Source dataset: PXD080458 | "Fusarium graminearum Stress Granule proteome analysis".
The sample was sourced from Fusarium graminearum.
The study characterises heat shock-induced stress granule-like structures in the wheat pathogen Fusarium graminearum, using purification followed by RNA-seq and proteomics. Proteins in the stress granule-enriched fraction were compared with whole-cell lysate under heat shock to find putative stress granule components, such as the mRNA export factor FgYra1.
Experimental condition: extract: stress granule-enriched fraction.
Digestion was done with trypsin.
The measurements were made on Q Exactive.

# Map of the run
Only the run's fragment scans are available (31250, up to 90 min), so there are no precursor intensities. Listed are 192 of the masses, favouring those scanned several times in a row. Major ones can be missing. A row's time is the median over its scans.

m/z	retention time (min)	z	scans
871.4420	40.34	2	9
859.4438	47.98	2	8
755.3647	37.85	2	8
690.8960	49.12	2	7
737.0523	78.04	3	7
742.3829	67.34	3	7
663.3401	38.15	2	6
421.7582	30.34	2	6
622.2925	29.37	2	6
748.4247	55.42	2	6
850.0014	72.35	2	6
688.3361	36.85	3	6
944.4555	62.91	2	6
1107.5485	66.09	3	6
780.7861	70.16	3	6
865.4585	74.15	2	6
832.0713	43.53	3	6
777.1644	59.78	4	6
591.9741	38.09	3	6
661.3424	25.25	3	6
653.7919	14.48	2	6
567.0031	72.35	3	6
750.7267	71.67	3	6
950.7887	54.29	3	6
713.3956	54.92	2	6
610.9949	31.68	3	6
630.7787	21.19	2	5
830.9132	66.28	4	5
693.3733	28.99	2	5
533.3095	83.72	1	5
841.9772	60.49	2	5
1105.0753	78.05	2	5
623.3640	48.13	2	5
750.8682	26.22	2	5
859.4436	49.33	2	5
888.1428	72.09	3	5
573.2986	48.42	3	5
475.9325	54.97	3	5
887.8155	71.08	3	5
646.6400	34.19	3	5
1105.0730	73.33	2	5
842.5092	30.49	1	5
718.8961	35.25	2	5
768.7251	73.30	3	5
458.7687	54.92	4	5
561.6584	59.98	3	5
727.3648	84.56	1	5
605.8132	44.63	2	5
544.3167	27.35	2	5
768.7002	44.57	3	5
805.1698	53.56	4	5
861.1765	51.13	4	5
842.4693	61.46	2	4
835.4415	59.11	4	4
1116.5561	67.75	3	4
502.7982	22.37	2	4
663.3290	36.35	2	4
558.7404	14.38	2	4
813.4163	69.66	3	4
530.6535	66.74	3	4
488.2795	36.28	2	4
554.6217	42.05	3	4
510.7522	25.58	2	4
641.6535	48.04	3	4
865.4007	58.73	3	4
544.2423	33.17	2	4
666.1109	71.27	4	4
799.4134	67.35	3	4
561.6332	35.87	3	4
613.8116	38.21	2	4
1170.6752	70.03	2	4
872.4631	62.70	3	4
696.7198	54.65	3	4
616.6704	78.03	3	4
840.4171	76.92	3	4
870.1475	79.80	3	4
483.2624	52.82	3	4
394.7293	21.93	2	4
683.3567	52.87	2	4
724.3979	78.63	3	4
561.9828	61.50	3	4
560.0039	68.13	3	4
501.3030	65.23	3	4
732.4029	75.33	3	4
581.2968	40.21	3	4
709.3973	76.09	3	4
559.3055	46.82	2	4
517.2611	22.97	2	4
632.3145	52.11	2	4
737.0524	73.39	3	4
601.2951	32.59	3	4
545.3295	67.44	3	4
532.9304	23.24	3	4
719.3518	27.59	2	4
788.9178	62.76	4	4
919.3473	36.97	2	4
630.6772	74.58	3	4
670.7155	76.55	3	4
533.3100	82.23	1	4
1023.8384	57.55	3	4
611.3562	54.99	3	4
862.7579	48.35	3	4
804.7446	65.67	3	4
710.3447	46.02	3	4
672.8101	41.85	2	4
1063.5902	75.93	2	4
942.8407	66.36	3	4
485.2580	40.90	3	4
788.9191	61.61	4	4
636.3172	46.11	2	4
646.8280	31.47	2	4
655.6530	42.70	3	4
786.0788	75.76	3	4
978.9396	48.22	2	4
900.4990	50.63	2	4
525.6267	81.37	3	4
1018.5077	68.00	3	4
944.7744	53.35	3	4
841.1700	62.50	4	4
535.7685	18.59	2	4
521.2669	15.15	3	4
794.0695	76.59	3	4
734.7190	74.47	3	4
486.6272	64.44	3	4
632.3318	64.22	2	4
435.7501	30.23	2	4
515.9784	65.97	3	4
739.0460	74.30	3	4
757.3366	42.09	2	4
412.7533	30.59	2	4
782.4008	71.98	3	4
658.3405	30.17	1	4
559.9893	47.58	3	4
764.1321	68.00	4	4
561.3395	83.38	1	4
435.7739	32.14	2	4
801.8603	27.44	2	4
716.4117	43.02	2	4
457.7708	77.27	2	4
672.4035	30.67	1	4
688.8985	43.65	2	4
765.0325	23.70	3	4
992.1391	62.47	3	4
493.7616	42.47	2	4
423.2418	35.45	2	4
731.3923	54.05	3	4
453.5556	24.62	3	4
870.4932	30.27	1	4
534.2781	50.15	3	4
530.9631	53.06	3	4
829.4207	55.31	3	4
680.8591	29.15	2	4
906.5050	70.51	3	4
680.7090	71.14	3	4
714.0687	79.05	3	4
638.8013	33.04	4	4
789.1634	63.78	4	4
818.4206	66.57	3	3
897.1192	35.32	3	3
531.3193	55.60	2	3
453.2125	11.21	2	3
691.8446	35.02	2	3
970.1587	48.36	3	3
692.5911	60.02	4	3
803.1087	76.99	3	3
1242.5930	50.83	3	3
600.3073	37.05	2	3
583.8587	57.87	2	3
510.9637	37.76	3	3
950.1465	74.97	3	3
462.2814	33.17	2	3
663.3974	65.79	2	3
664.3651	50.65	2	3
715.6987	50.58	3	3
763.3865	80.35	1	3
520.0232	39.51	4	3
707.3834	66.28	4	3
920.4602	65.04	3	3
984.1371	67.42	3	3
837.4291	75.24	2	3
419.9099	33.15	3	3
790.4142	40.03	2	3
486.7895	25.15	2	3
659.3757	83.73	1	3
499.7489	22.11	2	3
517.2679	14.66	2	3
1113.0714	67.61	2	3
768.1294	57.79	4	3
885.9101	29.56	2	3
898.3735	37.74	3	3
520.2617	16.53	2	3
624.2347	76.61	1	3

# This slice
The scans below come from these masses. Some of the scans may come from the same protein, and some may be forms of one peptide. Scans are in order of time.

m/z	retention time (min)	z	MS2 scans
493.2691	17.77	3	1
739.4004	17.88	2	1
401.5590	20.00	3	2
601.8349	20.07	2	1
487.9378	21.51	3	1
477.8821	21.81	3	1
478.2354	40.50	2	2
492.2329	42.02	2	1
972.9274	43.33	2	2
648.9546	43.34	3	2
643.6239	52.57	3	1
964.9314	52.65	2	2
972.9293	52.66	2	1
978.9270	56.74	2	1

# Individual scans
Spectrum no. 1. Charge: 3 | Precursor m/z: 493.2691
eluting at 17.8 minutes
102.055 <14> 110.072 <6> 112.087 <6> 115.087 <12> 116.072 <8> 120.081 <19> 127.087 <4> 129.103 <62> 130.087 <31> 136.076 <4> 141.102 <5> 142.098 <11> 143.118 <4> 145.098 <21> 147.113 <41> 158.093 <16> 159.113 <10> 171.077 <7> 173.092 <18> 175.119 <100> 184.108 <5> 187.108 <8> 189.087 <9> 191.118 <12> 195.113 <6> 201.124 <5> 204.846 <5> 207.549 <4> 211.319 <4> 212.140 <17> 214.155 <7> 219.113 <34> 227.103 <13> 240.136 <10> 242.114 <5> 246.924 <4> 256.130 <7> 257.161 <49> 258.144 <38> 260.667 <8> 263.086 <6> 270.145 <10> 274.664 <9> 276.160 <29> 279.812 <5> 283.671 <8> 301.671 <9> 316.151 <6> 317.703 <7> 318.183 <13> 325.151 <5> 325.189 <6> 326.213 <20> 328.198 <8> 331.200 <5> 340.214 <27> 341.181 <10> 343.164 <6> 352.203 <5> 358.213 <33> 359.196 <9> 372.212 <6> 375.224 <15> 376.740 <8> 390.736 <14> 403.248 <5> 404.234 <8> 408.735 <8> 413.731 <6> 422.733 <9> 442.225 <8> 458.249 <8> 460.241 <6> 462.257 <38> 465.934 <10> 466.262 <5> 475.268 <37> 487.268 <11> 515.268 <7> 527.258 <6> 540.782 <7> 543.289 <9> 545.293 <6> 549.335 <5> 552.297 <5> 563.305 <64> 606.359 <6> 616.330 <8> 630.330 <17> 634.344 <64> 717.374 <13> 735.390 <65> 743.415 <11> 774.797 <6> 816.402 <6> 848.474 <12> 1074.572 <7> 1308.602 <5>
Labelled peaks: 147.113 is y1 +K, 276.160 is y2 +E, 375.224 is y3 +V, 462.257 is y4 +S, 563.305 is y5 +T, 634.344 is y6 +A, 735.390 is y7 +T, 848.474 is y8 +L, 1074.572 is y10 +PE, 404.234 is b3 +M[Oxidation]KK, 630.330 is b5 +PE, 743.415 is b6 +L, 372.212 is b6++, 422.733 is b7++ +T, 458.249 is b8++ +A, 552.297 is b10++ +TS, 129.103 is y1-H2O, 130.087 is y1-NH3, 258.144 is y2-H2O, 545.293 is y5-H2O, 616.330 is y6-H2O, 717.374 is y7-H2O, 359.196 is y7-H2O++, 212.140 is b2-CH4SO, 413.731 is b7-H2O++, 543.289 is b10-H2O++, 487.268 is p-H2O+++, 316.151 is SVE internal, 102.055 is Imm-E
Candidate peptides:
1. M[Oxidation]KKPELTATSVEK [99%]
Source protein: Hygromycin resistance protein (Q20BM3, Gibberella zeae)

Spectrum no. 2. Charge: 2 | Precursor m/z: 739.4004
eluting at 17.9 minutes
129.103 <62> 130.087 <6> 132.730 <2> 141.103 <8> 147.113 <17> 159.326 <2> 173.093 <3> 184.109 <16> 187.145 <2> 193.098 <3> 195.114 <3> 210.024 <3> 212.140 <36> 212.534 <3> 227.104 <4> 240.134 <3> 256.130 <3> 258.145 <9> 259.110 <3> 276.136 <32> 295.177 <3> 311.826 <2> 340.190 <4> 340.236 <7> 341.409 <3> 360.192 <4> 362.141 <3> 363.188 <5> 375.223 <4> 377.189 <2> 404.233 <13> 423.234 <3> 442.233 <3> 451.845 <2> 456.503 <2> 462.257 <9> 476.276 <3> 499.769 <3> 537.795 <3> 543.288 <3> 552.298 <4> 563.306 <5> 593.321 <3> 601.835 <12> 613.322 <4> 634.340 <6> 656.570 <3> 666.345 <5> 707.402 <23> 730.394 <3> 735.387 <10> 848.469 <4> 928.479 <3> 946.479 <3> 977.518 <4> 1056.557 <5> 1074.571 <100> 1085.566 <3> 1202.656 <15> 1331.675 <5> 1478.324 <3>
The same neutral mass as scan 1, at another charge and at about the same time. Recurring here: scan 1's y1, y3, y4, y5, y6, y7, y8 and y10.
Labelled peaks: 147.113 is y1 +K, 375.223 is y3 +VE, 462.257 is y4 +S, 563.306 is y5 +T, 634.340 is y6 +A, 735.387 is y7 +T, 848.469 is y8 +L, 977.518 is y9 +E, 1074.571 is y10 +P, 537.795 is y10++, 276.136 is b2 +M[Oxidation]K, 404.233 is b3 +K, 552.298 is b10++, 1202.656 is b11 +V, 601.835 is b11++, 1331.675 is b12 +E, 666.345 is b12++, 129.103 is y1-H2O, 130.087 is y1-NH3, 258.145 is y2-H2O, 1056.557 is y10-H2O, 212.140 is b2-CH4SO, 259.110 is b2-NH3, 340.236 is b3-CH4SO, 499.769 is b9-H2O++, 1085.566 is b10-H2O, 543.288 is b10-H2O++, 593.321 is b11-NH3++, 707.402 is p-CH4SO++, 730.394 is p-H2O++, 173.093 is TA internal, 227.104 is PE internal, 340.190 is PEL internal, 613.322 is PELTAT internal
Candidate peptides:
1. M[Oxidation]KKPELTATSVEK [99%]
Source protein: Hygromycin resistance protein (Q20BM3, Gibberella zeae)

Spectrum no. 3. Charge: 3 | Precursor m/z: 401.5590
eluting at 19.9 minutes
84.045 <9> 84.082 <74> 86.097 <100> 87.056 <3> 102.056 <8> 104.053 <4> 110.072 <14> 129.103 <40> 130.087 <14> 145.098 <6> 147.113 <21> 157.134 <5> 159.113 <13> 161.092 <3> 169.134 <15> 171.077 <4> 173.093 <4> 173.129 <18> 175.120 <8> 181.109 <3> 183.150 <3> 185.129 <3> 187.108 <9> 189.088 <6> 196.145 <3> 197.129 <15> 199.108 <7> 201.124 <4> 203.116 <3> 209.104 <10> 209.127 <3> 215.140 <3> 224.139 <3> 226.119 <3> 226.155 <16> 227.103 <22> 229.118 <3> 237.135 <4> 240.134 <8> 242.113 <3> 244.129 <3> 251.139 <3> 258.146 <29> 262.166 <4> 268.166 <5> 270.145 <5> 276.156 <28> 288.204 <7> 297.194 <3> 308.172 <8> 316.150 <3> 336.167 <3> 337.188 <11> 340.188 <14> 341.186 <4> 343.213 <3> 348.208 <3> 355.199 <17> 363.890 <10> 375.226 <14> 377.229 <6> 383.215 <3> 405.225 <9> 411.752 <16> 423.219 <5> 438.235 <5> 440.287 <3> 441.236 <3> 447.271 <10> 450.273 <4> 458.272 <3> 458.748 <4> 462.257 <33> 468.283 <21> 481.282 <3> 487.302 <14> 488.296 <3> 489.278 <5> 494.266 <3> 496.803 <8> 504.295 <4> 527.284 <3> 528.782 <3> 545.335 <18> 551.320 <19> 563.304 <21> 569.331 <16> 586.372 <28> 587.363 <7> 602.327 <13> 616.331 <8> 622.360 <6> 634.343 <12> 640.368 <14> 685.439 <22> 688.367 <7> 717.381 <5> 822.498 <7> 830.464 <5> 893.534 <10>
Relative to scan 1, the neutral mass is about 275.13 Da lighter. The peaks in common include scan 1's y1, y2, y3, y4, y5 and y6. Shifted by that mass: that scan's b5 to 355.199 (b3 here), b6 to 468.283 (b4 here).
Labelled peaks: 147.113 is y1 +K, 276.156 is y2 +E, 375.226 is y3 +V, 462.257 is y4 +S, 563.304 is y5 +T, 634.343 is y6 +A, 226.155 is b2 +KP, 355.199 is b3 +E, 468.283 is b4 +L, 569.331 is b5 +T, 640.368 is b6 +A, 528.782 is b10++, 129.103 is y1-H2O, 130.087 is y1-NH3, 258.146 is y2-H2O, 616.331 is y6-H2O, 717.381 is y7-H2O, 830.464 is y8-H2O, 209.127 is b2-NH3, 337.188 is b3-H2O, 450.273 is b4-H2O, 551.320 is b5-H2O, 622.360 is b6-H2O, 440.287 is a4, 316.150 is SVE internal, 340.188 is PEL internal, 441.236 is PELT internal, 84.045 is Imm-E-H2O, 84.082 is Imm-K-NH3, 86.097 is Imm-L/I, 102.056 is Imm-E
Candidate peptides:
1. KPELTATSVEK [99%]
Source protein: Hygromycin resistance protein (Q20BM3, Gibberella zeae)

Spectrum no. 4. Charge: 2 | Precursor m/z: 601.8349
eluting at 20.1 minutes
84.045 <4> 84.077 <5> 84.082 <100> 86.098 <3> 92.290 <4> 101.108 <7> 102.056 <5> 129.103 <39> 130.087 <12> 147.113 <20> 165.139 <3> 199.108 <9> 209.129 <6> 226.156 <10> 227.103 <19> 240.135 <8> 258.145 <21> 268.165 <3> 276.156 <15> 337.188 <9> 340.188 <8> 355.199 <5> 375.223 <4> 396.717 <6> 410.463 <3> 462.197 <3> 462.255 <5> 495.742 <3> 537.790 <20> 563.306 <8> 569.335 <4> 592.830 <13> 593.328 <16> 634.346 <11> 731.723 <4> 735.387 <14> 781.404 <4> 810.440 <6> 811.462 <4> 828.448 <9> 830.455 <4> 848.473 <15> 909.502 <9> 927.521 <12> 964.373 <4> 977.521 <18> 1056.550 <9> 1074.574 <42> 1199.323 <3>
Same neutral mass as scan 3, at another charge and at about the same time. Shared peaks include scan 3's b3, b5, y1, y2, y3, y4, y5 and y6.
Labelled peaks: 147.113 is y1 +K, 276.156 is y2 +E, 375.223 is y3 +V, 462.255 is y4 +S, 563.306 is y5 +T, 634.346 is y6 +A, 735.387 is y7 +T, 848.473 is y8 +L, 977.521 is y9 +E, 1074.574 is y10 +P, 537.790 is y10++, 226.156 is b2 +KP, 355.199 is b3 +E, 569.335 is b5 +LT, 828.448 is b8 +ATS, 927.521 is b9 +V, 1056.550 is b10 +E, 129.103 is y1-H2O, 130.087 is y1-NH3, 258.145 is y2-H2O, 830.455 is y8-H2O, 209.129 is b2-NH3, 337.188 is b3-H2O, 810.440 is b8-H2O, 909.502 is b9-H2O, 101.108 is a1, 592.830 is p-H2O++, 593.328 is p-NH3++, 199.108 is PE-CO internal, 227.103 is PE internal, 340.188 is PEL internal, 84.045 is Imm-E-H2O, 84.082 is Imm-K-NH3, 86.098 is Imm-L/I, 102.056 is Imm-E
Candidate peptides:
1. KPELTATSVEK [99%]
Source protein: Hygromycin resistance protein (Q20BM3, Gibberella zeae)

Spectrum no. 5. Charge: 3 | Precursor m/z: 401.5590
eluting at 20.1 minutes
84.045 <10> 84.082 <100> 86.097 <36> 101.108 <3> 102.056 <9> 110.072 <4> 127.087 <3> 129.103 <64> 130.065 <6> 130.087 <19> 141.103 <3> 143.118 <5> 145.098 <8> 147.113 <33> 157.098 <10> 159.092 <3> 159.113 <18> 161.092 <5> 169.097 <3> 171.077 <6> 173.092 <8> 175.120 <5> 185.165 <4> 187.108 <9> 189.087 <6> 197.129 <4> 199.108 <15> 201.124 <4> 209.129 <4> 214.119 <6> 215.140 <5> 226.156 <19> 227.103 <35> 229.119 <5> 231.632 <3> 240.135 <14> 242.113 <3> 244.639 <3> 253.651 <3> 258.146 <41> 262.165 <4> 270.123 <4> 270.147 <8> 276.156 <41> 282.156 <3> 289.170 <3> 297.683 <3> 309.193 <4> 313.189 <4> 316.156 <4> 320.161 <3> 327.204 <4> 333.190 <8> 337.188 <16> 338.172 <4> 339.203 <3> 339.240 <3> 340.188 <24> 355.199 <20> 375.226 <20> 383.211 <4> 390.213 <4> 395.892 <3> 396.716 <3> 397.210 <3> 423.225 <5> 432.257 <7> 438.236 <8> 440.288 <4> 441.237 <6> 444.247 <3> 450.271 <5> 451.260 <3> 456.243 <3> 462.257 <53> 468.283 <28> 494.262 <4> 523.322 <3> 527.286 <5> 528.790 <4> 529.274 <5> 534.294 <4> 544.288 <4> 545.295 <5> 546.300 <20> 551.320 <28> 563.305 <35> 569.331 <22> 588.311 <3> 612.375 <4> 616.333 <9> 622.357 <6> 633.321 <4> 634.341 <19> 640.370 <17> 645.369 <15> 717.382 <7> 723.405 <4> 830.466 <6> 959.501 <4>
Same precursor as scan 3 and at about the same time. Shared peaks include that scan's b5, b6, y1, y2, y3, y4, y5 and y6.
Labelled peaks: 147.113 is y1 +K, 276.156 is y2 +E, 375.226 is y3 +V, 462.257 is y4 +S, 231.632 is y4++, 563.305 is y5 +T, 282.156 is y5++, 634.341 is y6 +A, 226.156 is b2 +KP, 355.199 is b3 +E, 468.283 is b4 +L, 569.331 is b5 +T, 640.370 is b6 +A, 129.103 is y1-H2O, 130.087 is y1-NH3, 258.146 is y2-H2O, 444.247 is y4-H2O, 545.295 is y5-H2O, 616.333 is y6-H2O, 717.382 is y7-H2O, 830.466 is y8-H2O, 959.501 is y9-H2O, 529.274 is y10-NH3++, 209.129 is b2-NH3, 337.188 is b3-H2O, 338.172 is b3-NH3, 169.097 is b3-H2O++, 450.271 is b4-H2O, 451.260 is b4-NH3, 551.320 is b5-H2O, 622.357 is b6-H2O, 723.405 is b7-H2O, 101.108 is a1, 327.204 is a3, 440.288 is a4, 612.375 is a6, 145.098 is TA-CO internal, 159.113 is SV-CO internal, 161.092 is TS-CO internal, 171.077 is TS-H2O internal, 173.092 is TA internal, 187.108 is SV internal, 189.087 is TS internal, 197.129 is LT-H2O internal, 199.108 is PE-CO internal, 201.124 is VE-CO internal, 215.140 is LT internal, 227.103 is PE internal, 229.119 is VE internal, 340.188 is PEL internal, 441.237 is PELT internal, 84.045 is Imm-E-H2O, 84.082 is Imm-K-NH3, 86.097 is Imm-L/I, 102.056 is Imm-E
Candidate peptides:
1. KPELTATSVEK [99%]
Source protein: Hygromycin resistance protein (Q20BM3, Gibberella zeae)

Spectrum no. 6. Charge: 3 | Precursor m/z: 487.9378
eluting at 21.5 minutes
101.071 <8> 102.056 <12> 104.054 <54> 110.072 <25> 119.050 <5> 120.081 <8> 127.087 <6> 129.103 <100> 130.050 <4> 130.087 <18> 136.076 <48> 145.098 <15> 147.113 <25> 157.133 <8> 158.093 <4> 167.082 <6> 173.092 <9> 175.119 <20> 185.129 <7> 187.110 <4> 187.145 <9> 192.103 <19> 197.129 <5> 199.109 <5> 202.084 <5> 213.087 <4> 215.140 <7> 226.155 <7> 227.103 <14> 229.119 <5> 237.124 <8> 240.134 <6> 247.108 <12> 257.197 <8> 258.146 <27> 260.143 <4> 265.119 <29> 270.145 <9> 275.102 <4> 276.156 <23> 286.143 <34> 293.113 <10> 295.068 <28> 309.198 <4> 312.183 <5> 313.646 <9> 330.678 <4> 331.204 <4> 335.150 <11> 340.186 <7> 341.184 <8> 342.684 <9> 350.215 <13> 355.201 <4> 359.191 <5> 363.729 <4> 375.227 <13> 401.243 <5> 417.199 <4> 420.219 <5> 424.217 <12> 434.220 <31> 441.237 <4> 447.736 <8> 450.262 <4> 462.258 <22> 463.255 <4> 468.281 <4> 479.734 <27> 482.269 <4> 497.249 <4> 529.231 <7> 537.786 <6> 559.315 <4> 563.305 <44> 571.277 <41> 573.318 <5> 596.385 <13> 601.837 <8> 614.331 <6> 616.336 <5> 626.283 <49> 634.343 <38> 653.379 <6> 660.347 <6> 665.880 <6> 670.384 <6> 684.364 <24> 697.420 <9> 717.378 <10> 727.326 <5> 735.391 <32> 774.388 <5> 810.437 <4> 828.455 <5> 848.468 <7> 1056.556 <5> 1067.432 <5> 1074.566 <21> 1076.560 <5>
Relative to scan 1, this peptide measures about 15.99 Da lighter. Shared peaks include that scan's y2, y3, y4, y5, y6, y7, y8 and y10. Shifted by that mass, divided by the ion's charge: that scan's b5 to 614.331, b8++ to 450.262.
Labelled peaks: 147.113 is y1 +K, 276.156 is y2 +E, 375.227 is y3 +V, 462.258 is y4 +S, 563.305 is y5 +T, 634.343 is y6 +A, 735.391 is y7 +T, 848.468 is y8 +L, 1074.566 is y10 +PE, 537.786 is y10++, 601.837 is y11++ +K, 665.880 is y12++ +K, 260.143 is b2 +MK, 614.331 is b5 +KPE, 828.455 is b7 +LT, 450.262 is b8++ +A, 129.103 is y1-H2O, 130.087 is y1-NH3, 258.146 is y2-H2O, 616.336 is y6-H2O, 717.378 is y7-H2O, 359.191 is y7-H2O++, 1056.556 is y10-H2O, 355.201 is b6-H2O++, 482.269 is p-NH3+++, 340.186 is PEL internal, 417.199 is TSVE internal, 441.237 is PELT internal, 468.281 is KPEL internal, 102.056 is Imm-E, 104.054 is Imm-M
Candidate peptides:
1. MKKPELTATSVEK [99%]
Source protein: Hygromycin resistance protein (Q20BM3, Gibberella zeae)

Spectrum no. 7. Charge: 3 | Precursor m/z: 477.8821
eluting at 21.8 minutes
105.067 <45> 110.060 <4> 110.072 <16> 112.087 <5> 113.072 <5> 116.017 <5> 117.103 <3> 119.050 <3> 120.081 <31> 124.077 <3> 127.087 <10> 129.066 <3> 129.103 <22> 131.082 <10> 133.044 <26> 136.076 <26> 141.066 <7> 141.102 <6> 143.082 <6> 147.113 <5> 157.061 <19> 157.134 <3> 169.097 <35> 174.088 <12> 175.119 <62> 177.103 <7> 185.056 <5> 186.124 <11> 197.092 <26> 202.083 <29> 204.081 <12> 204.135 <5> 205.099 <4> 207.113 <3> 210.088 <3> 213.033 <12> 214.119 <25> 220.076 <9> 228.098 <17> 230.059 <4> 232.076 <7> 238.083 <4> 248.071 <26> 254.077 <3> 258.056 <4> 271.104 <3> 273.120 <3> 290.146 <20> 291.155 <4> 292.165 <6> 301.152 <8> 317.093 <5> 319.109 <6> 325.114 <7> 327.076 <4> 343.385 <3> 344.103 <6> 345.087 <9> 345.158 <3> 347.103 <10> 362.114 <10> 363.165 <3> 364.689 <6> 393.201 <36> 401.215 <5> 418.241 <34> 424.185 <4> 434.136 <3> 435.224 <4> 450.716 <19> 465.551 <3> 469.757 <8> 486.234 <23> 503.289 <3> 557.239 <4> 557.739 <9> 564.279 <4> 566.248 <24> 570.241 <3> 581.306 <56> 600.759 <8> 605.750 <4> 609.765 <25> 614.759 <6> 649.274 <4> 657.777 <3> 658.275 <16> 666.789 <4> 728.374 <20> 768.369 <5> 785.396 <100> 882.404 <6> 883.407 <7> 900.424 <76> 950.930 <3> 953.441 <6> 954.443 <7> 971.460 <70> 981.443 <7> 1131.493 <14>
Labelled peaks: 175.119 is y1 +R, 290.146 is y2 +D, 418.241 is y3 +K, 581.306 is y4 +Y, 291.155 is y4++, 728.374 is y5 +F, 364.689 is y5++, 785.396 is y6 +G, 393.201 is y6++, 900.424 is y7 +D, 450.716 is y7++, 971.460 is y8 +A, 486.234 is y8++, 1131.493 is y9 +C[Carbamidomethyl], 566.248 is y9++, 609.765 is y10++ +S, 666.789 is y11++ +N, 214.119 is b2 +VN, 301.152 is b3 +S, 273.120 is y2-NH3, 401.215 is y3-NH3, 564.279 is y4-NH3, 768.369 is y6-NH3, 882.404 is y7-H2O, 953.441 is y8-H2O, 557.239 is y9-H2O++, 557.739 is y9-NH3++, 600.759 is y10-H2O++, 657.777 is y11-H2O++, 658.275 is y11-NH3++, 197.092 is b2-NH3, 186.124 is a2, 174.088 is NS-CO internal, 177.103 is GF-CO internal, 202.083 is NS internal, 204.081 is C[Carbamidomethyl]A-CO internal, 205.099 is GF internal, 220.076 is SC[Carbamidomethyl]-CO internal, 230.059 is SC[Carbamidomethyl]-H2O internal, 232.076 is C[Carbamidomethyl]A internal, 248.071 is SC[Carbamidomethyl] internal, 292.165 is YK internal, 319.109 is SC[Carbamidomethyl]A internal, 344.103 is NSC[Carbamidomethyl]-H2O internal, 347.103 is C[Carbamidomethyl]AD internal, 362.114 is NSC[Carbamidomethyl] internal, 434.136 is SC[Carbamidomethyl]AD internal, 112.087 is Imm-R-NH3, 120.081 is Imm-F, 133.044 is Imm-C(cam), 136.076 is Imm-Y, 883.407 is y7-H2O M+1, 954.443 is y8-H2O M+1
Candidate peptides:
1. VNSC[Carbamidomethyl]ADGFYKDR [99%]
Source protein: Hygromycin resistance protein (Q20BM3, Gibberella zeae)

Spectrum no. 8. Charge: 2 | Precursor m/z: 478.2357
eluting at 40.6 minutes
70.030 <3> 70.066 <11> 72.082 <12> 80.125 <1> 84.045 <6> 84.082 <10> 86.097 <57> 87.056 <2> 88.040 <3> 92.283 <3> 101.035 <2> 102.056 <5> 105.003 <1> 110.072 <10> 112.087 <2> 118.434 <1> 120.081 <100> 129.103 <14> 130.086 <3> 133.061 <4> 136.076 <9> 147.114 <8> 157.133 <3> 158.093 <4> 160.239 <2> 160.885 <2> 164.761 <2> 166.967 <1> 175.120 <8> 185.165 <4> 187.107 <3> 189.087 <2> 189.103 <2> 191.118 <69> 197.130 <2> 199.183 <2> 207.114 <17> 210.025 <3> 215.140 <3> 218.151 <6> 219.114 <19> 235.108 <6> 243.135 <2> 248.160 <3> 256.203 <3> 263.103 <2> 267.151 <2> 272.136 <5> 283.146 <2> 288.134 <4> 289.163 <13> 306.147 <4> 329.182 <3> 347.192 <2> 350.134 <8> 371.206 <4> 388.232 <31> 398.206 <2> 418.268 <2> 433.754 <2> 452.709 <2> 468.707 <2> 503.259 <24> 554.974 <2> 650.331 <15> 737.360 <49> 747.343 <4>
Labelled peaks: 175.120 is y1 +R, 289.163 is y3 +GG, 388.232 is y4 +V, 503.259 is y5 +D, 650.331 is y6 +F, 737.360 is y7 +S, 219.114 is b2 +AF, 306.147 is b3 +S, 158.093 is y1-NH3, 272.136 is y3-NH3, 371.206 is y4-NH3, 288.134 is b3-H2O, 191.118 is a2, 207.114 is FS-CO internal, 235.108 is FS internal, 263.103 is FD internal, 350.134 is SFD internal, 72.082 is Imm-V, 88.040 is Imm-D, 112.087 is Imm-R-NH3, 120.081 is Imm-F
Candidate peptides:
1. AFSFDVGGR [99%]
Source protein: Hygromycin resistance protein (Q20BM3, Gibberella zeae)

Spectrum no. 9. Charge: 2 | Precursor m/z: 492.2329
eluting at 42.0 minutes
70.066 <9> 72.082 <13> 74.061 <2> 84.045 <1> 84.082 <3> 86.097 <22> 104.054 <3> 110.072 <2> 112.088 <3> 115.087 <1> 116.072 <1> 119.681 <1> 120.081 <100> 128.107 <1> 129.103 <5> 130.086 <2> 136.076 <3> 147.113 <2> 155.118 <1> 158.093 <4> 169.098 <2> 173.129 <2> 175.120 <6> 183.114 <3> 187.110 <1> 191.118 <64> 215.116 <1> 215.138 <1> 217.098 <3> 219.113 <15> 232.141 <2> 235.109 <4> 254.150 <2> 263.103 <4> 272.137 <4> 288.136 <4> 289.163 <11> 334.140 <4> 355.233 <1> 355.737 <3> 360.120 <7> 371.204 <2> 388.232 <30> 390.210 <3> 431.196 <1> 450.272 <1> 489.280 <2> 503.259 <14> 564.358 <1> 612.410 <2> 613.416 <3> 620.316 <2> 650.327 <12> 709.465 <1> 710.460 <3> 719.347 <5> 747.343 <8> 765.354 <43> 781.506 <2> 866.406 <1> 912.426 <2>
Relative to scan 8, this peptide measures about 27.99 Da heavier. The peaks in common include that scan's b2, y1, y3, y4, y5 and y6. Shifted by that mass: scan 8's b3 to 334.140, y7 to 765.354.
Labelled peaks: 175.120 is y1 +R, 232.141 is y2 +G, 289.163 is y3 +G, 388.232 is y4 +V, 503.259 is y5 +D, 650.327 is y6 +F, 765.354 is y7 +S[Formyl], 912.426 is y8 +F, 219.113 is b2 +AF, 334.140 is b3 +S[Formyl], 158.093 is y1-NH3, 215.116 is y2-NH3, 272.137 is y3-NH3, 371.204 is y4-NH3, 747.343 is y7-H2O, 191.118 is a2, 235.109 is FS[Formyl]-CO internal, 263.103 is FS[Formyl] internal, 72.082 is Imm-V, 112.088 is Imm-R-NH3, 120.081 is Imm-F
Candidate peptides:
1. AFS[Formyl]FDVGGR [90%]
Source protein: Hygromycin resistance protein (Q20BM3, Gibberella zeae)

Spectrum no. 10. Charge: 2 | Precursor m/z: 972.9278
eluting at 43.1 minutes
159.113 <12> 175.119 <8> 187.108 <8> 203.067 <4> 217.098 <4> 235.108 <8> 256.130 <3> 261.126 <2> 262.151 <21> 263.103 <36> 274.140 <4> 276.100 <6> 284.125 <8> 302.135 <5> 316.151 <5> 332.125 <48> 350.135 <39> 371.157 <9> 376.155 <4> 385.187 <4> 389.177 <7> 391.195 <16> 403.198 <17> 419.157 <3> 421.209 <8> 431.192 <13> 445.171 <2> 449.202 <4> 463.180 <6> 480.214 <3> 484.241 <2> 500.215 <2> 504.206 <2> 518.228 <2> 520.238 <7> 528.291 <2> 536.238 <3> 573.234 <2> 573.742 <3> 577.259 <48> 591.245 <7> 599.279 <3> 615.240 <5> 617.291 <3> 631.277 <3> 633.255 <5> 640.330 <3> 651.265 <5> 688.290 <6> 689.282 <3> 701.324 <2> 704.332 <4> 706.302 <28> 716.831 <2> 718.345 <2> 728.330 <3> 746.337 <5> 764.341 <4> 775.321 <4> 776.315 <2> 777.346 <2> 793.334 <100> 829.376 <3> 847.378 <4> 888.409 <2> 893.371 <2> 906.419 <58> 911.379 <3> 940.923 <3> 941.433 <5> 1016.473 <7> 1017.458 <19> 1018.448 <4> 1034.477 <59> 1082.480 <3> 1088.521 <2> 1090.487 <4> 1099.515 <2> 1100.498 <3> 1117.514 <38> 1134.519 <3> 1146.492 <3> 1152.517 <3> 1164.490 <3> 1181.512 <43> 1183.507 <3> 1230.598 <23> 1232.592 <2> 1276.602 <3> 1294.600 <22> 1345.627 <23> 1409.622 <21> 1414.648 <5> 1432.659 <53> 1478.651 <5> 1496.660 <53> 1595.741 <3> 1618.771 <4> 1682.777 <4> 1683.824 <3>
Labelled peaks: 175.119 is y1 +R, 262.151 is y2 +S, 391.195 is y3 +E, 520.238 is y4 +E, 577.259 is y5 +G, 706.302 is y6 +E, 793.334 is y7 +S, 906.419 is y8 +L, 1034.477 is y9 +Q, 1181.512 is y10 +M[Oxidation], 1294.600 is y11 +L, 1409.622 is y12 +D, 1496.660 is y13 +S, 263.103 is b2 +FD, 350.135 is b3 +S, 449.202 is b4 +V, 536.238 is b5 +S, 651.265 is b6 +D, 764.341 is b7 +L, 911.379 is b8 +M[Oxidation], 1152.517 is b10 +QL, 688.290 is y6-H2O, 689.282 is y6-NH3, 775.321 is y7-H2O, 776.315 is y7-NH3, 888.409 is y8-H2O, 1016.473 is y9-H2O, 1017.458 is y9-NH3, 1117.514 is y10-CH4SO, 1164.490 is y10-NH3, 1230.598 is y11-CH4SO, 1345.627 is y12-CH4SO, 1432.659 is y13-CH4SO, 1478.651 is y13-H2O, 332.125 is b3-H2O, 431.192 is b4-H2O, 518.228 is b5-H2O, 633.255 is b6-H2O, 746.337 is b7-H2O, 893.371 is b8-H2O, 1088.521 is b10-CH4SO, 1134.519 is b10-H2O, 235.108 is a2, 421.209 is a4, 159.113 is SV-CO internal, 187.108 is SV internal, 203.067 is DS internal, 256.130 is SVS-H2O internal, 261.126 is LM[Oxidation] internal, 274.140 is SVS internal, 276.100 is M[Oxidation]Q internal, 284.125 is DSV-H2O internal, 302.135 is DSV internal, 316.151 is SDL internal, 376.155 is DLM[Oxidation] internal
Candidate peptides:
1. FDSVSDLM[Oxidation]QLSEGEESR [99%]
Source protein: Hygromycin resistance protein (Q20BM3, Gibberella zeae)

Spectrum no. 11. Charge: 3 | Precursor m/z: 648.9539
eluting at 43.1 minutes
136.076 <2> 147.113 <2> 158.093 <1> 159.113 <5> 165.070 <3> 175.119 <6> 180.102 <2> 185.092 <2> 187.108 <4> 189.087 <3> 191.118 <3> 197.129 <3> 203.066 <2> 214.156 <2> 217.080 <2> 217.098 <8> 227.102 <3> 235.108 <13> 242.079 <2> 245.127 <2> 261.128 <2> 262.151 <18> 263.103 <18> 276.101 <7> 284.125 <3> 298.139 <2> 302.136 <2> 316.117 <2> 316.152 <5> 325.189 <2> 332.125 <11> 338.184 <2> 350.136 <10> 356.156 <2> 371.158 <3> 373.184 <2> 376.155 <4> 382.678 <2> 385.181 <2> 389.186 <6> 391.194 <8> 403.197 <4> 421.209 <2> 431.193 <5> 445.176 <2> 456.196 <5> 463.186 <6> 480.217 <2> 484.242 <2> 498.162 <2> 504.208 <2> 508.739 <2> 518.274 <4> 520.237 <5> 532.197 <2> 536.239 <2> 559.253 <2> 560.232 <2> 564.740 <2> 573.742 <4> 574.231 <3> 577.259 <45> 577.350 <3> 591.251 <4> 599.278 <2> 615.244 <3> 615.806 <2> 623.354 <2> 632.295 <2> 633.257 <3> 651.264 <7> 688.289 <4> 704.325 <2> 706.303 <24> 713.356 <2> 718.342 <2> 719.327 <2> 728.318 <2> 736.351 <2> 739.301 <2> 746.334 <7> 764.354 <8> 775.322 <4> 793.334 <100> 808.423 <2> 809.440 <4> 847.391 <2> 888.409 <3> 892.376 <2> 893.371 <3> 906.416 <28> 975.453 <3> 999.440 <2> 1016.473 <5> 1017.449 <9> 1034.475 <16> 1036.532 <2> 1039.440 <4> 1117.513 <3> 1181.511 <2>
Same neutral mass as scan 10, in a different charge state and at about the same time. Recurring here: that scan's y3, y4, y5, y6, y7, y8, y9 and y10.
Labelled peaks: 175.119 is y1 +R, 262.151 is y2 +S, 391.194 is y3 +E, 520.237 is y4 +E, 577.259 is y5 +G, 706.303 is y6 +E, 793.334 is y7 +S, 906.416 is y8 +L, 1034.475 is y9 +Q, 1181.511 is y10 +M[Oxidation], 263.103 is b2 +FD, 350.136 is b3 +S, 536.239 is b5 +VS, 651.264 is b6 +D, 764.354 is b7 +L, 1039.440 is b9 +M[Oxidation]Q, 158.093 is y1-NH3, 245.127 is y2-NH3, 373.184 is y3-H2O, 559.253 is y5-H2O, 560.232 is y5-NH3, 688.289 is y6-H2O, 775.322 is y7-H2O, 888.409 is y8-H2O, 1016.473 is y9-H2O, 1017.449 is y9-NH3, 508.739 is y9-H2O++, 1117.513 is y10-CH4SO, 332.125 is b3-H2O, 431.193 is b4-H2O, 633.257 is b6-H2O, 746.334 is b7-H2O, 893.371 is b8-H2O, 235.108 is a2, 736.351 is a7, 159.113 is SV-CO internal, 187.108 is SV internal, 203.066 is DS internal, 261.128 is LM[Oxidation] internal, 276.101 is M[Oxidation]Q internal, 284.125 is DSV-H2O internal, 298.139 is SDL-H2O internal, 302.136 is DSV internal, 316.117 is EGE internal, 316.152 is SDL internal, 376.155 is DLM[Oxidation] internal, 389.186 is LM[Oxidation]Q internal, 463.186 is SDLM[Oxidation] internal
Candidate peptides:
1. FDSVSDLM[Oxidation]QLSEGEESR [99%]
Source protein: Hygromycin resistance protein (Q20BM3, Gibberella zeae)

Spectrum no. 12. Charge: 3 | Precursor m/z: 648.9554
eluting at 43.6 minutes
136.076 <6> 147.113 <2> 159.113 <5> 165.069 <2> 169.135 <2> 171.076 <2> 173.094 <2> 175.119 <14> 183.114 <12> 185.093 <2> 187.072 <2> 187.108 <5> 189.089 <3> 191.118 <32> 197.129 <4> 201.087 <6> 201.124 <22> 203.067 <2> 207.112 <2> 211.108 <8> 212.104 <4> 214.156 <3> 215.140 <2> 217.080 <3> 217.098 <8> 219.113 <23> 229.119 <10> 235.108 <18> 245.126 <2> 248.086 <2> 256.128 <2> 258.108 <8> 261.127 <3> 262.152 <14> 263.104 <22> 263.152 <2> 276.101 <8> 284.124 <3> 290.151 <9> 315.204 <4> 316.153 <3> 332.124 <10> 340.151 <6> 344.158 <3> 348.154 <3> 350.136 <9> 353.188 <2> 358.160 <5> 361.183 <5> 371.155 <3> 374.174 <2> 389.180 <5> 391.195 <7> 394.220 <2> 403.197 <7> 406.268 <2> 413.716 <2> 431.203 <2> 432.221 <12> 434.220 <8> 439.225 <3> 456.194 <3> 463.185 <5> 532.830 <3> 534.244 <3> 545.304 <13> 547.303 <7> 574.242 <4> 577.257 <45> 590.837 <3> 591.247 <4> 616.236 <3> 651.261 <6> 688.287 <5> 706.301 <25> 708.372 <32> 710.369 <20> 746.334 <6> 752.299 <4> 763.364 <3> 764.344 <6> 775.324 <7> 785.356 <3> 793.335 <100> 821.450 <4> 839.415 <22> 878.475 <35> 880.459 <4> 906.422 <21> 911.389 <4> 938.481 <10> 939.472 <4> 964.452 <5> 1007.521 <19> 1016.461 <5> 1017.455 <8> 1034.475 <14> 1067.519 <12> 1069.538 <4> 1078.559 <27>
Same neutral mass as scan 10, at another charge and at about the same time. The peaks in common include scan 10's y1, y2, y3, y5, y6, y7, y8 and y9.
Labelled peaks: 175.119 is y1 +R, 262.152 is y2 +S, 391.195 is y3 +E, 577.257 is y5 +GE, 706.301 is y6 +E, 793.335 is y7 +S, 906.422 is y8 +L, 1034.475 is y9 +Q, 263.104 is b2 +FD, 350.136 is b3 +S, 651.261 is b6 +VSD, 764.344 is b7 +L, 911.389 is b8 +M[Oxidation], 245.126 is y2-NH3, 374.174 is y3-NH3, 688.287 is y6-H2O, 775.324 is y7-H2O, 1016.461 is y9-H2O, 1017.455 is y9-NH3, 332.124 is b3-H2O, 746.334 is b7-H2O, 235.108 is a2, 316.153 is SDL internal, 463.185 is SDLM[Oxidation] internal
Candidate peptides:
1. FDSVSDLM[Oxidation]QLSEGEESR [99%]
Source protein: Hygromycin resistance protein (Q20BM3, Gibberella zeae)
Likely co-fragmented peptide: AFAEGLYIAGER [z=2] - 219.113 is b2, 290.151 is b3, 361.183 is y3, 432.221 is y4, 545.304 is y5, 708.372 is y6, 821.450 is y7, 878.475 is y8, 1007.521 is y9, 1078.559 is y10

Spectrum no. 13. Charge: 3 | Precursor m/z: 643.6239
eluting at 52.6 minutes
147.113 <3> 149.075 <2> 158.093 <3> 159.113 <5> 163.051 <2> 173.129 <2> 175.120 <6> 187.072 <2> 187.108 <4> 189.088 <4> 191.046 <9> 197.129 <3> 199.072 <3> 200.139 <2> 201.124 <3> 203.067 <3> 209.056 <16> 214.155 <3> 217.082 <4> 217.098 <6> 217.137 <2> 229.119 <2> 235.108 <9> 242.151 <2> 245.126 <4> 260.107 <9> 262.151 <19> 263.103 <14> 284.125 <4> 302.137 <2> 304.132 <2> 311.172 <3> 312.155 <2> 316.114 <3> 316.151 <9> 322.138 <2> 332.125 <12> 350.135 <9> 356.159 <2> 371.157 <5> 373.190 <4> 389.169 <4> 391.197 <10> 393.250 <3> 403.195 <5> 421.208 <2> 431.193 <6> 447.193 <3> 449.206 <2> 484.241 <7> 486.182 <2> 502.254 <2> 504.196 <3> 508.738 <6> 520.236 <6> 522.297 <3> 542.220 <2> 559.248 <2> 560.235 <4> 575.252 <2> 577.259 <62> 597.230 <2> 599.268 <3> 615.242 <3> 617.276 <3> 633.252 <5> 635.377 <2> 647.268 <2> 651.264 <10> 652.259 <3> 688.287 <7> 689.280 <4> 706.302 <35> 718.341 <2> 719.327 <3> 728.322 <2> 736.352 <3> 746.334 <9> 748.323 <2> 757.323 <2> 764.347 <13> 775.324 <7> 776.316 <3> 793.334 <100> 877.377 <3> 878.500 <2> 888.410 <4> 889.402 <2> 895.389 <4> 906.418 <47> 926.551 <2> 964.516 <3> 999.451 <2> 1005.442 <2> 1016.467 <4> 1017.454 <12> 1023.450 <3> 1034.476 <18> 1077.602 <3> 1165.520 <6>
Compared with scan 11, this peptide measures about 15.99 Da lighter. The peaks in common include that scan's y2, y3, y4, y5, y6, y7, y8 and y9. Moved by the same mass: scan 11's b9 to 1023.450, y10 to 1165.520.
Labelled peaks: 175.120 is y1 +R, 262.151 is y2 +S, 391.197 is y3 +E, 520.236 is y4 +E, 577.259 is y5 +G, 706.302 is y6 +E, 793.334 is y7 +S, 906.418 is y8 +L, 1034.476 is y9 +Q, 1165.520 is y10 +M, 263.103 is b2 +FD, 350.135 is b3 +S, 449.206 is b4 +V, 651.264 is b6 +SD, 764.347 is b7 +L, 895.389 is b8 +M, 1023.450 is b9 +Q, 158.093 is y1-NH3, 245.126 is y2-NH3, 559.248 is y5-H2O, 560.235 is y5-NH3, 688.287 is y6-H2O, 689.280 is y6-NH3, 775.324 is y7-H2O, 888.410 is y8-H2O, 1016.467 is y9-H2O, 1017.454 is y9-NH3, 508.738 is y9-H2O++, 332.125 is b3-H2O, 431.193 is b4-H2O, 633.252 is b6-H2O, 746.334 is b7-H2O, 877.377 is b8-H2O, 1005.442 is b9-H2O, 235.108 is a2, 322.138 is a3, 421.208 is a4, 736.352 is a7, 159.113 is SV-CO internal, 173.129 is LS-CO internal, 187.072 is EG internal, 187.108 is SV internal, 189.088 is SE-CO internal, 199.072 is SE-H2O internal, 201.124 is LS internal, 203.067 is DS internal, 214.155 is QL-CO internal, 217.082 is SE internal, 229.119 is DL internal, 242.151 is QL internal, 260.107 is MQ internal, 284.125 is DSV-H2O internal, 302.137 is DSV internal, 316.114 is EGE internal, 316.151 is SDL internal, 373.190 is LMQ internal, 389.169 is DSVS internal, 447.193 is SDLM internal
Candidate peptides:
1. FDSVSDLMQLSEGEESR [99%]
Source protein: Hygromycin resistance protein (Q20BM3, Gibberella zeae)

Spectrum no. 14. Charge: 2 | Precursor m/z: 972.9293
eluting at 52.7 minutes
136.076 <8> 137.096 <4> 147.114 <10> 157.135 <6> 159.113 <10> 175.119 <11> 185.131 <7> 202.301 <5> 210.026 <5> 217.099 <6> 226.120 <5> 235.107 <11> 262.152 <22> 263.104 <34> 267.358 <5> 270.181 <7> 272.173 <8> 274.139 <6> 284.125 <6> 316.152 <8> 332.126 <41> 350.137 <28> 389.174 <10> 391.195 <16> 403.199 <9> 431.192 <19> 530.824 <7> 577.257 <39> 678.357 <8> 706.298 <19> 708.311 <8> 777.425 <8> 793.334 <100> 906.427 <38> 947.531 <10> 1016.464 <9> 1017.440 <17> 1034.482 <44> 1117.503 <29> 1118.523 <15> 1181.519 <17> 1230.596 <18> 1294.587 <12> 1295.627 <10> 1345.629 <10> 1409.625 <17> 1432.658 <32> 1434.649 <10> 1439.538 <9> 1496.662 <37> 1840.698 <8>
The same neutral mass as scan 12, in a different charge state, but 9 min later. Shared peaks include that scan's y1, y2, y3, y5, y6, y7, y8 and y9.
Labelled peaks: 175.119 is y1 +R, 262.152 is y2 +S, 391.195 is y3 +E, 577.257 is y5 +GE, 706.298 is y6 +E, 793.334 is y7 +S, 906.427 is y8 +L, 1034.482 is y9 +Q, 1181.519 is y10 +M[Oxidation], 1294.587 is y11 +L, 1409.625 is y12 +D, 1496.662 is y13 +S, 263.104 is b2 +FD, 350.137 is b3 +S, 1016.464 is y9-H2O, 1017.440 is y9-NH3, 1230.596 is y11-CH4SO, 1345.629 is y12-CH4SO, 1432.658 is y13-CH4SO, 332.126 is b3-H2O, 431.192 is b4-H2O, 235.107 is a2, 274.139 is SVS internal, 316.152 is SDL internal
Candidate peptides:
1. FDSVSDLM[Oxidation]QLSEGEESR [99%]
Source protein: Hygromycin resistance protein (Q20BM3, Gibberella zeae)

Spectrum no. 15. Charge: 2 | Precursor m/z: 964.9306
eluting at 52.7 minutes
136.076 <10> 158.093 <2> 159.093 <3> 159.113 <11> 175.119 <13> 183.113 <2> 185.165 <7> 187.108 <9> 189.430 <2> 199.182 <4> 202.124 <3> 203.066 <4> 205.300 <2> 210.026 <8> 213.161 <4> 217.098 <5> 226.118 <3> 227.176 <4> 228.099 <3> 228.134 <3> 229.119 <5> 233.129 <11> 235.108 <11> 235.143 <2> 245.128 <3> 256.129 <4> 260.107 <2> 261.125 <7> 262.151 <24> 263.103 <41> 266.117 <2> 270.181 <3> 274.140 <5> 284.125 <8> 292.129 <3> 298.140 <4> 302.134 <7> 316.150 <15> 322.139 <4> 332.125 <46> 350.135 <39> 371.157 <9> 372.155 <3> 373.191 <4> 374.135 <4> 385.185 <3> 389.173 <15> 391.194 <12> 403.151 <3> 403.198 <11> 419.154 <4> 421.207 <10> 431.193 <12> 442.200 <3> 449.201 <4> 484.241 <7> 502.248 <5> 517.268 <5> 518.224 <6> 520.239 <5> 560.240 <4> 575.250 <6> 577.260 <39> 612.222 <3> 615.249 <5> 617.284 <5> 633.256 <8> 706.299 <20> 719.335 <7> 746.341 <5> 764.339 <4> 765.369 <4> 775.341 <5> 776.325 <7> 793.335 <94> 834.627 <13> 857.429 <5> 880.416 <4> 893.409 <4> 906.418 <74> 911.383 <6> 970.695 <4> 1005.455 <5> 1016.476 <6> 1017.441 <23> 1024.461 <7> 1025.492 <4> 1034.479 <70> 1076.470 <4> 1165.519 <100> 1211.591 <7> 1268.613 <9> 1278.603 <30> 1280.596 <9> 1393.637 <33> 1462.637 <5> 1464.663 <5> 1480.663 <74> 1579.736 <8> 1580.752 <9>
The same neutral mass as scan 13, in a different charge state and at about the same time. The peaks in common include scan 13's y3, y4, y5, y6, y7, y8, y9 and y10.
Labelled peaks: 175.119 is y1 +R, 262.151 is y2 +S, 391.194 is y3 +E, 520.239 is y4 +E, 577.260 is y5 +G, 706.299 is y6 +E, 793.335 is y7 +S, 906.418 is y8 +L, 1034.479 is y9 +Q, 1165.519 is y10 +M, 1278.603 is y11 +L, 1393.637 is y12 +D, 1480.663 is y13 +S, 1579.736 is y14 +V, 263.103 is b2 +FD, 350.135 is b3 +S, 449.201 is b4 +V, 158.093 is y1-NH3, 245.128 is y2-NH3, 1016.476 is y9-H2O, 332.125 is b3-H2O, 431.193 is b4-H2O, 518.224 is b5-H2O, 633.256 is b6-H2O, 746.341 is b7-H2O, 235.108 is a2, 322.139 is a3, 421.207 is a4, 159.113 is SV-CO internal, 187.108 is SV internal, 203.066 is DS internal, 229.119 is DL internal, 256.129 is SVS-H2O internal, 260.107 is MQ internal, 274.140 is SVS internal, 284.125 is DSV-H2O internal, 298.140 is SDL-H2O internal, 302.134 is DSV internal, 316.150 is SDL internal, 373.191 is LMQ internal, 1580.752 is y14 M+1
Candidate peptides:
1. FDSVSDLMQLSEGEESR [99%]
Source protein: Hygromycin resistance protein (Q20BM3, Gibberella zeae)

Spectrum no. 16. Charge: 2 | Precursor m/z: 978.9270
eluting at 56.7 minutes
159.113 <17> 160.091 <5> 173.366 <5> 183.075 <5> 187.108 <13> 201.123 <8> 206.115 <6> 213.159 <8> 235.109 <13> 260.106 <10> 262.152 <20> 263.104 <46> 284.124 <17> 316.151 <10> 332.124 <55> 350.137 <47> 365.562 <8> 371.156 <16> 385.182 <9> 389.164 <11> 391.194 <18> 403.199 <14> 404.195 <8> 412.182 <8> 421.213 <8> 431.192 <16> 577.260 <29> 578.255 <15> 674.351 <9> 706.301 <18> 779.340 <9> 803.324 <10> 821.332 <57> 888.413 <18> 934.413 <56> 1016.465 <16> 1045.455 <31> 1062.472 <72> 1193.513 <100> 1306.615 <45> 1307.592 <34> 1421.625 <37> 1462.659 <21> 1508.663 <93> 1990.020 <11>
Against scan 13, this peptide measures about 27.99 Da heavier. Recurring here: scan 13's b2, b3, y2, y3, y5 and y6. Shifted by that mass: that scan's y7 to 821.332, y8 to 934.413, y9 to 1062.472, y10 to 1193.513.
Labelled peaks: 262.152 is y2 +SR, 391.194 is y3 +E, 577.260 is y5 +GE, 706.301 is y6 +E, 821.332 is y7 +S[Formyl], 934.413 is y8 +L, 1062.472 is y9 +Q, 1193.513 is y10 +M, 1421.625 is y12 +DL, 1508.663 is y13 +S, 263.104 is b2 +FD, 350.137 is b3 +S, 803.324 is y7-H2O, 1045.455 is y9-NH3, 332.124 is b3-H2O, 431.192 is b4-H2O, 235.109 is a2, 159.113 is SV-CO internal, 187.108 is SV internal, 260.106 is MQ internal, 316.151 is SDL internal
Candidate peptides:
1. FDSVSDLMQLS[Formyl]EGEESR [90%]
Source protein: Hygromycin resistance protein (Q20BM3, Gibberella zeae)

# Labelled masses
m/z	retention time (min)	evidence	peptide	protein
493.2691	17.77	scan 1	M[Oxidation]KKPELTATSVEK	Hygromycin resistance protein (Q20BM3)
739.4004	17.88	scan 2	M[Oxidation]KKPELTATSVEK	Hygromycin resistance protein (Q20BM3)
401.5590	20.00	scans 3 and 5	KPELTATSVEK	Hygromycin resistance protein (Q20BM3)
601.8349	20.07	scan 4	KPELTATSVEK	Hygromycin resistance protein (Q20BM3)
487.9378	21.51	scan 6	MKKPELTATSVEK	Hygromycin resistance protein (Q20BM3)
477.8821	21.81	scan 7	VNSC[Carbamidomethyl]ADGFYKDR	Hygromycin resistance protein (Q20BM3)
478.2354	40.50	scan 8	AFSFDVGGR	Hygromycin resistance protein (Q20BM3)
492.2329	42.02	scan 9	AFS[Formyl]FDVGGR	Hygromycin resistance protein (Q20BM3)
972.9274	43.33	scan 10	FDSVSDLM[Oxidation]QLSEGEESR	Hygromycin resistance protein (Q20BM3)
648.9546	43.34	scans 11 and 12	FDSVSDLM[Oxidation]QLSEGEESR	Hygromycin resistance protein (Q20BM3)
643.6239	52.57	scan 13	FDSVSDLMQLSEGEESR	Hygromycin resistance protein (Q20BM3)
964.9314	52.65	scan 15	FDSVSDLMQLSEGEESR	Hygromycin resistance protein (Q20BM3)
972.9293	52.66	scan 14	FDSVSDLM[Oxidation]QLSEGEESR	Hygromycin resistance protein (Q20BM3)
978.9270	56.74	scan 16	FDSVSDLMQLS[Formyl]EGEESR	Hygromycin resistance protein (Q20BM3)

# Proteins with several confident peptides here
- Scans 1, 2, 3, 4, 5, 6, 7, 8, 9, 10, 11, 12, 13, 14, 15 and 16: 5 peptides of Hygromycin resistance protein (Q20BM3, Gibberella zeae). These scans cover residues 1-13, 19-44 and 50-61 of its 341 residues.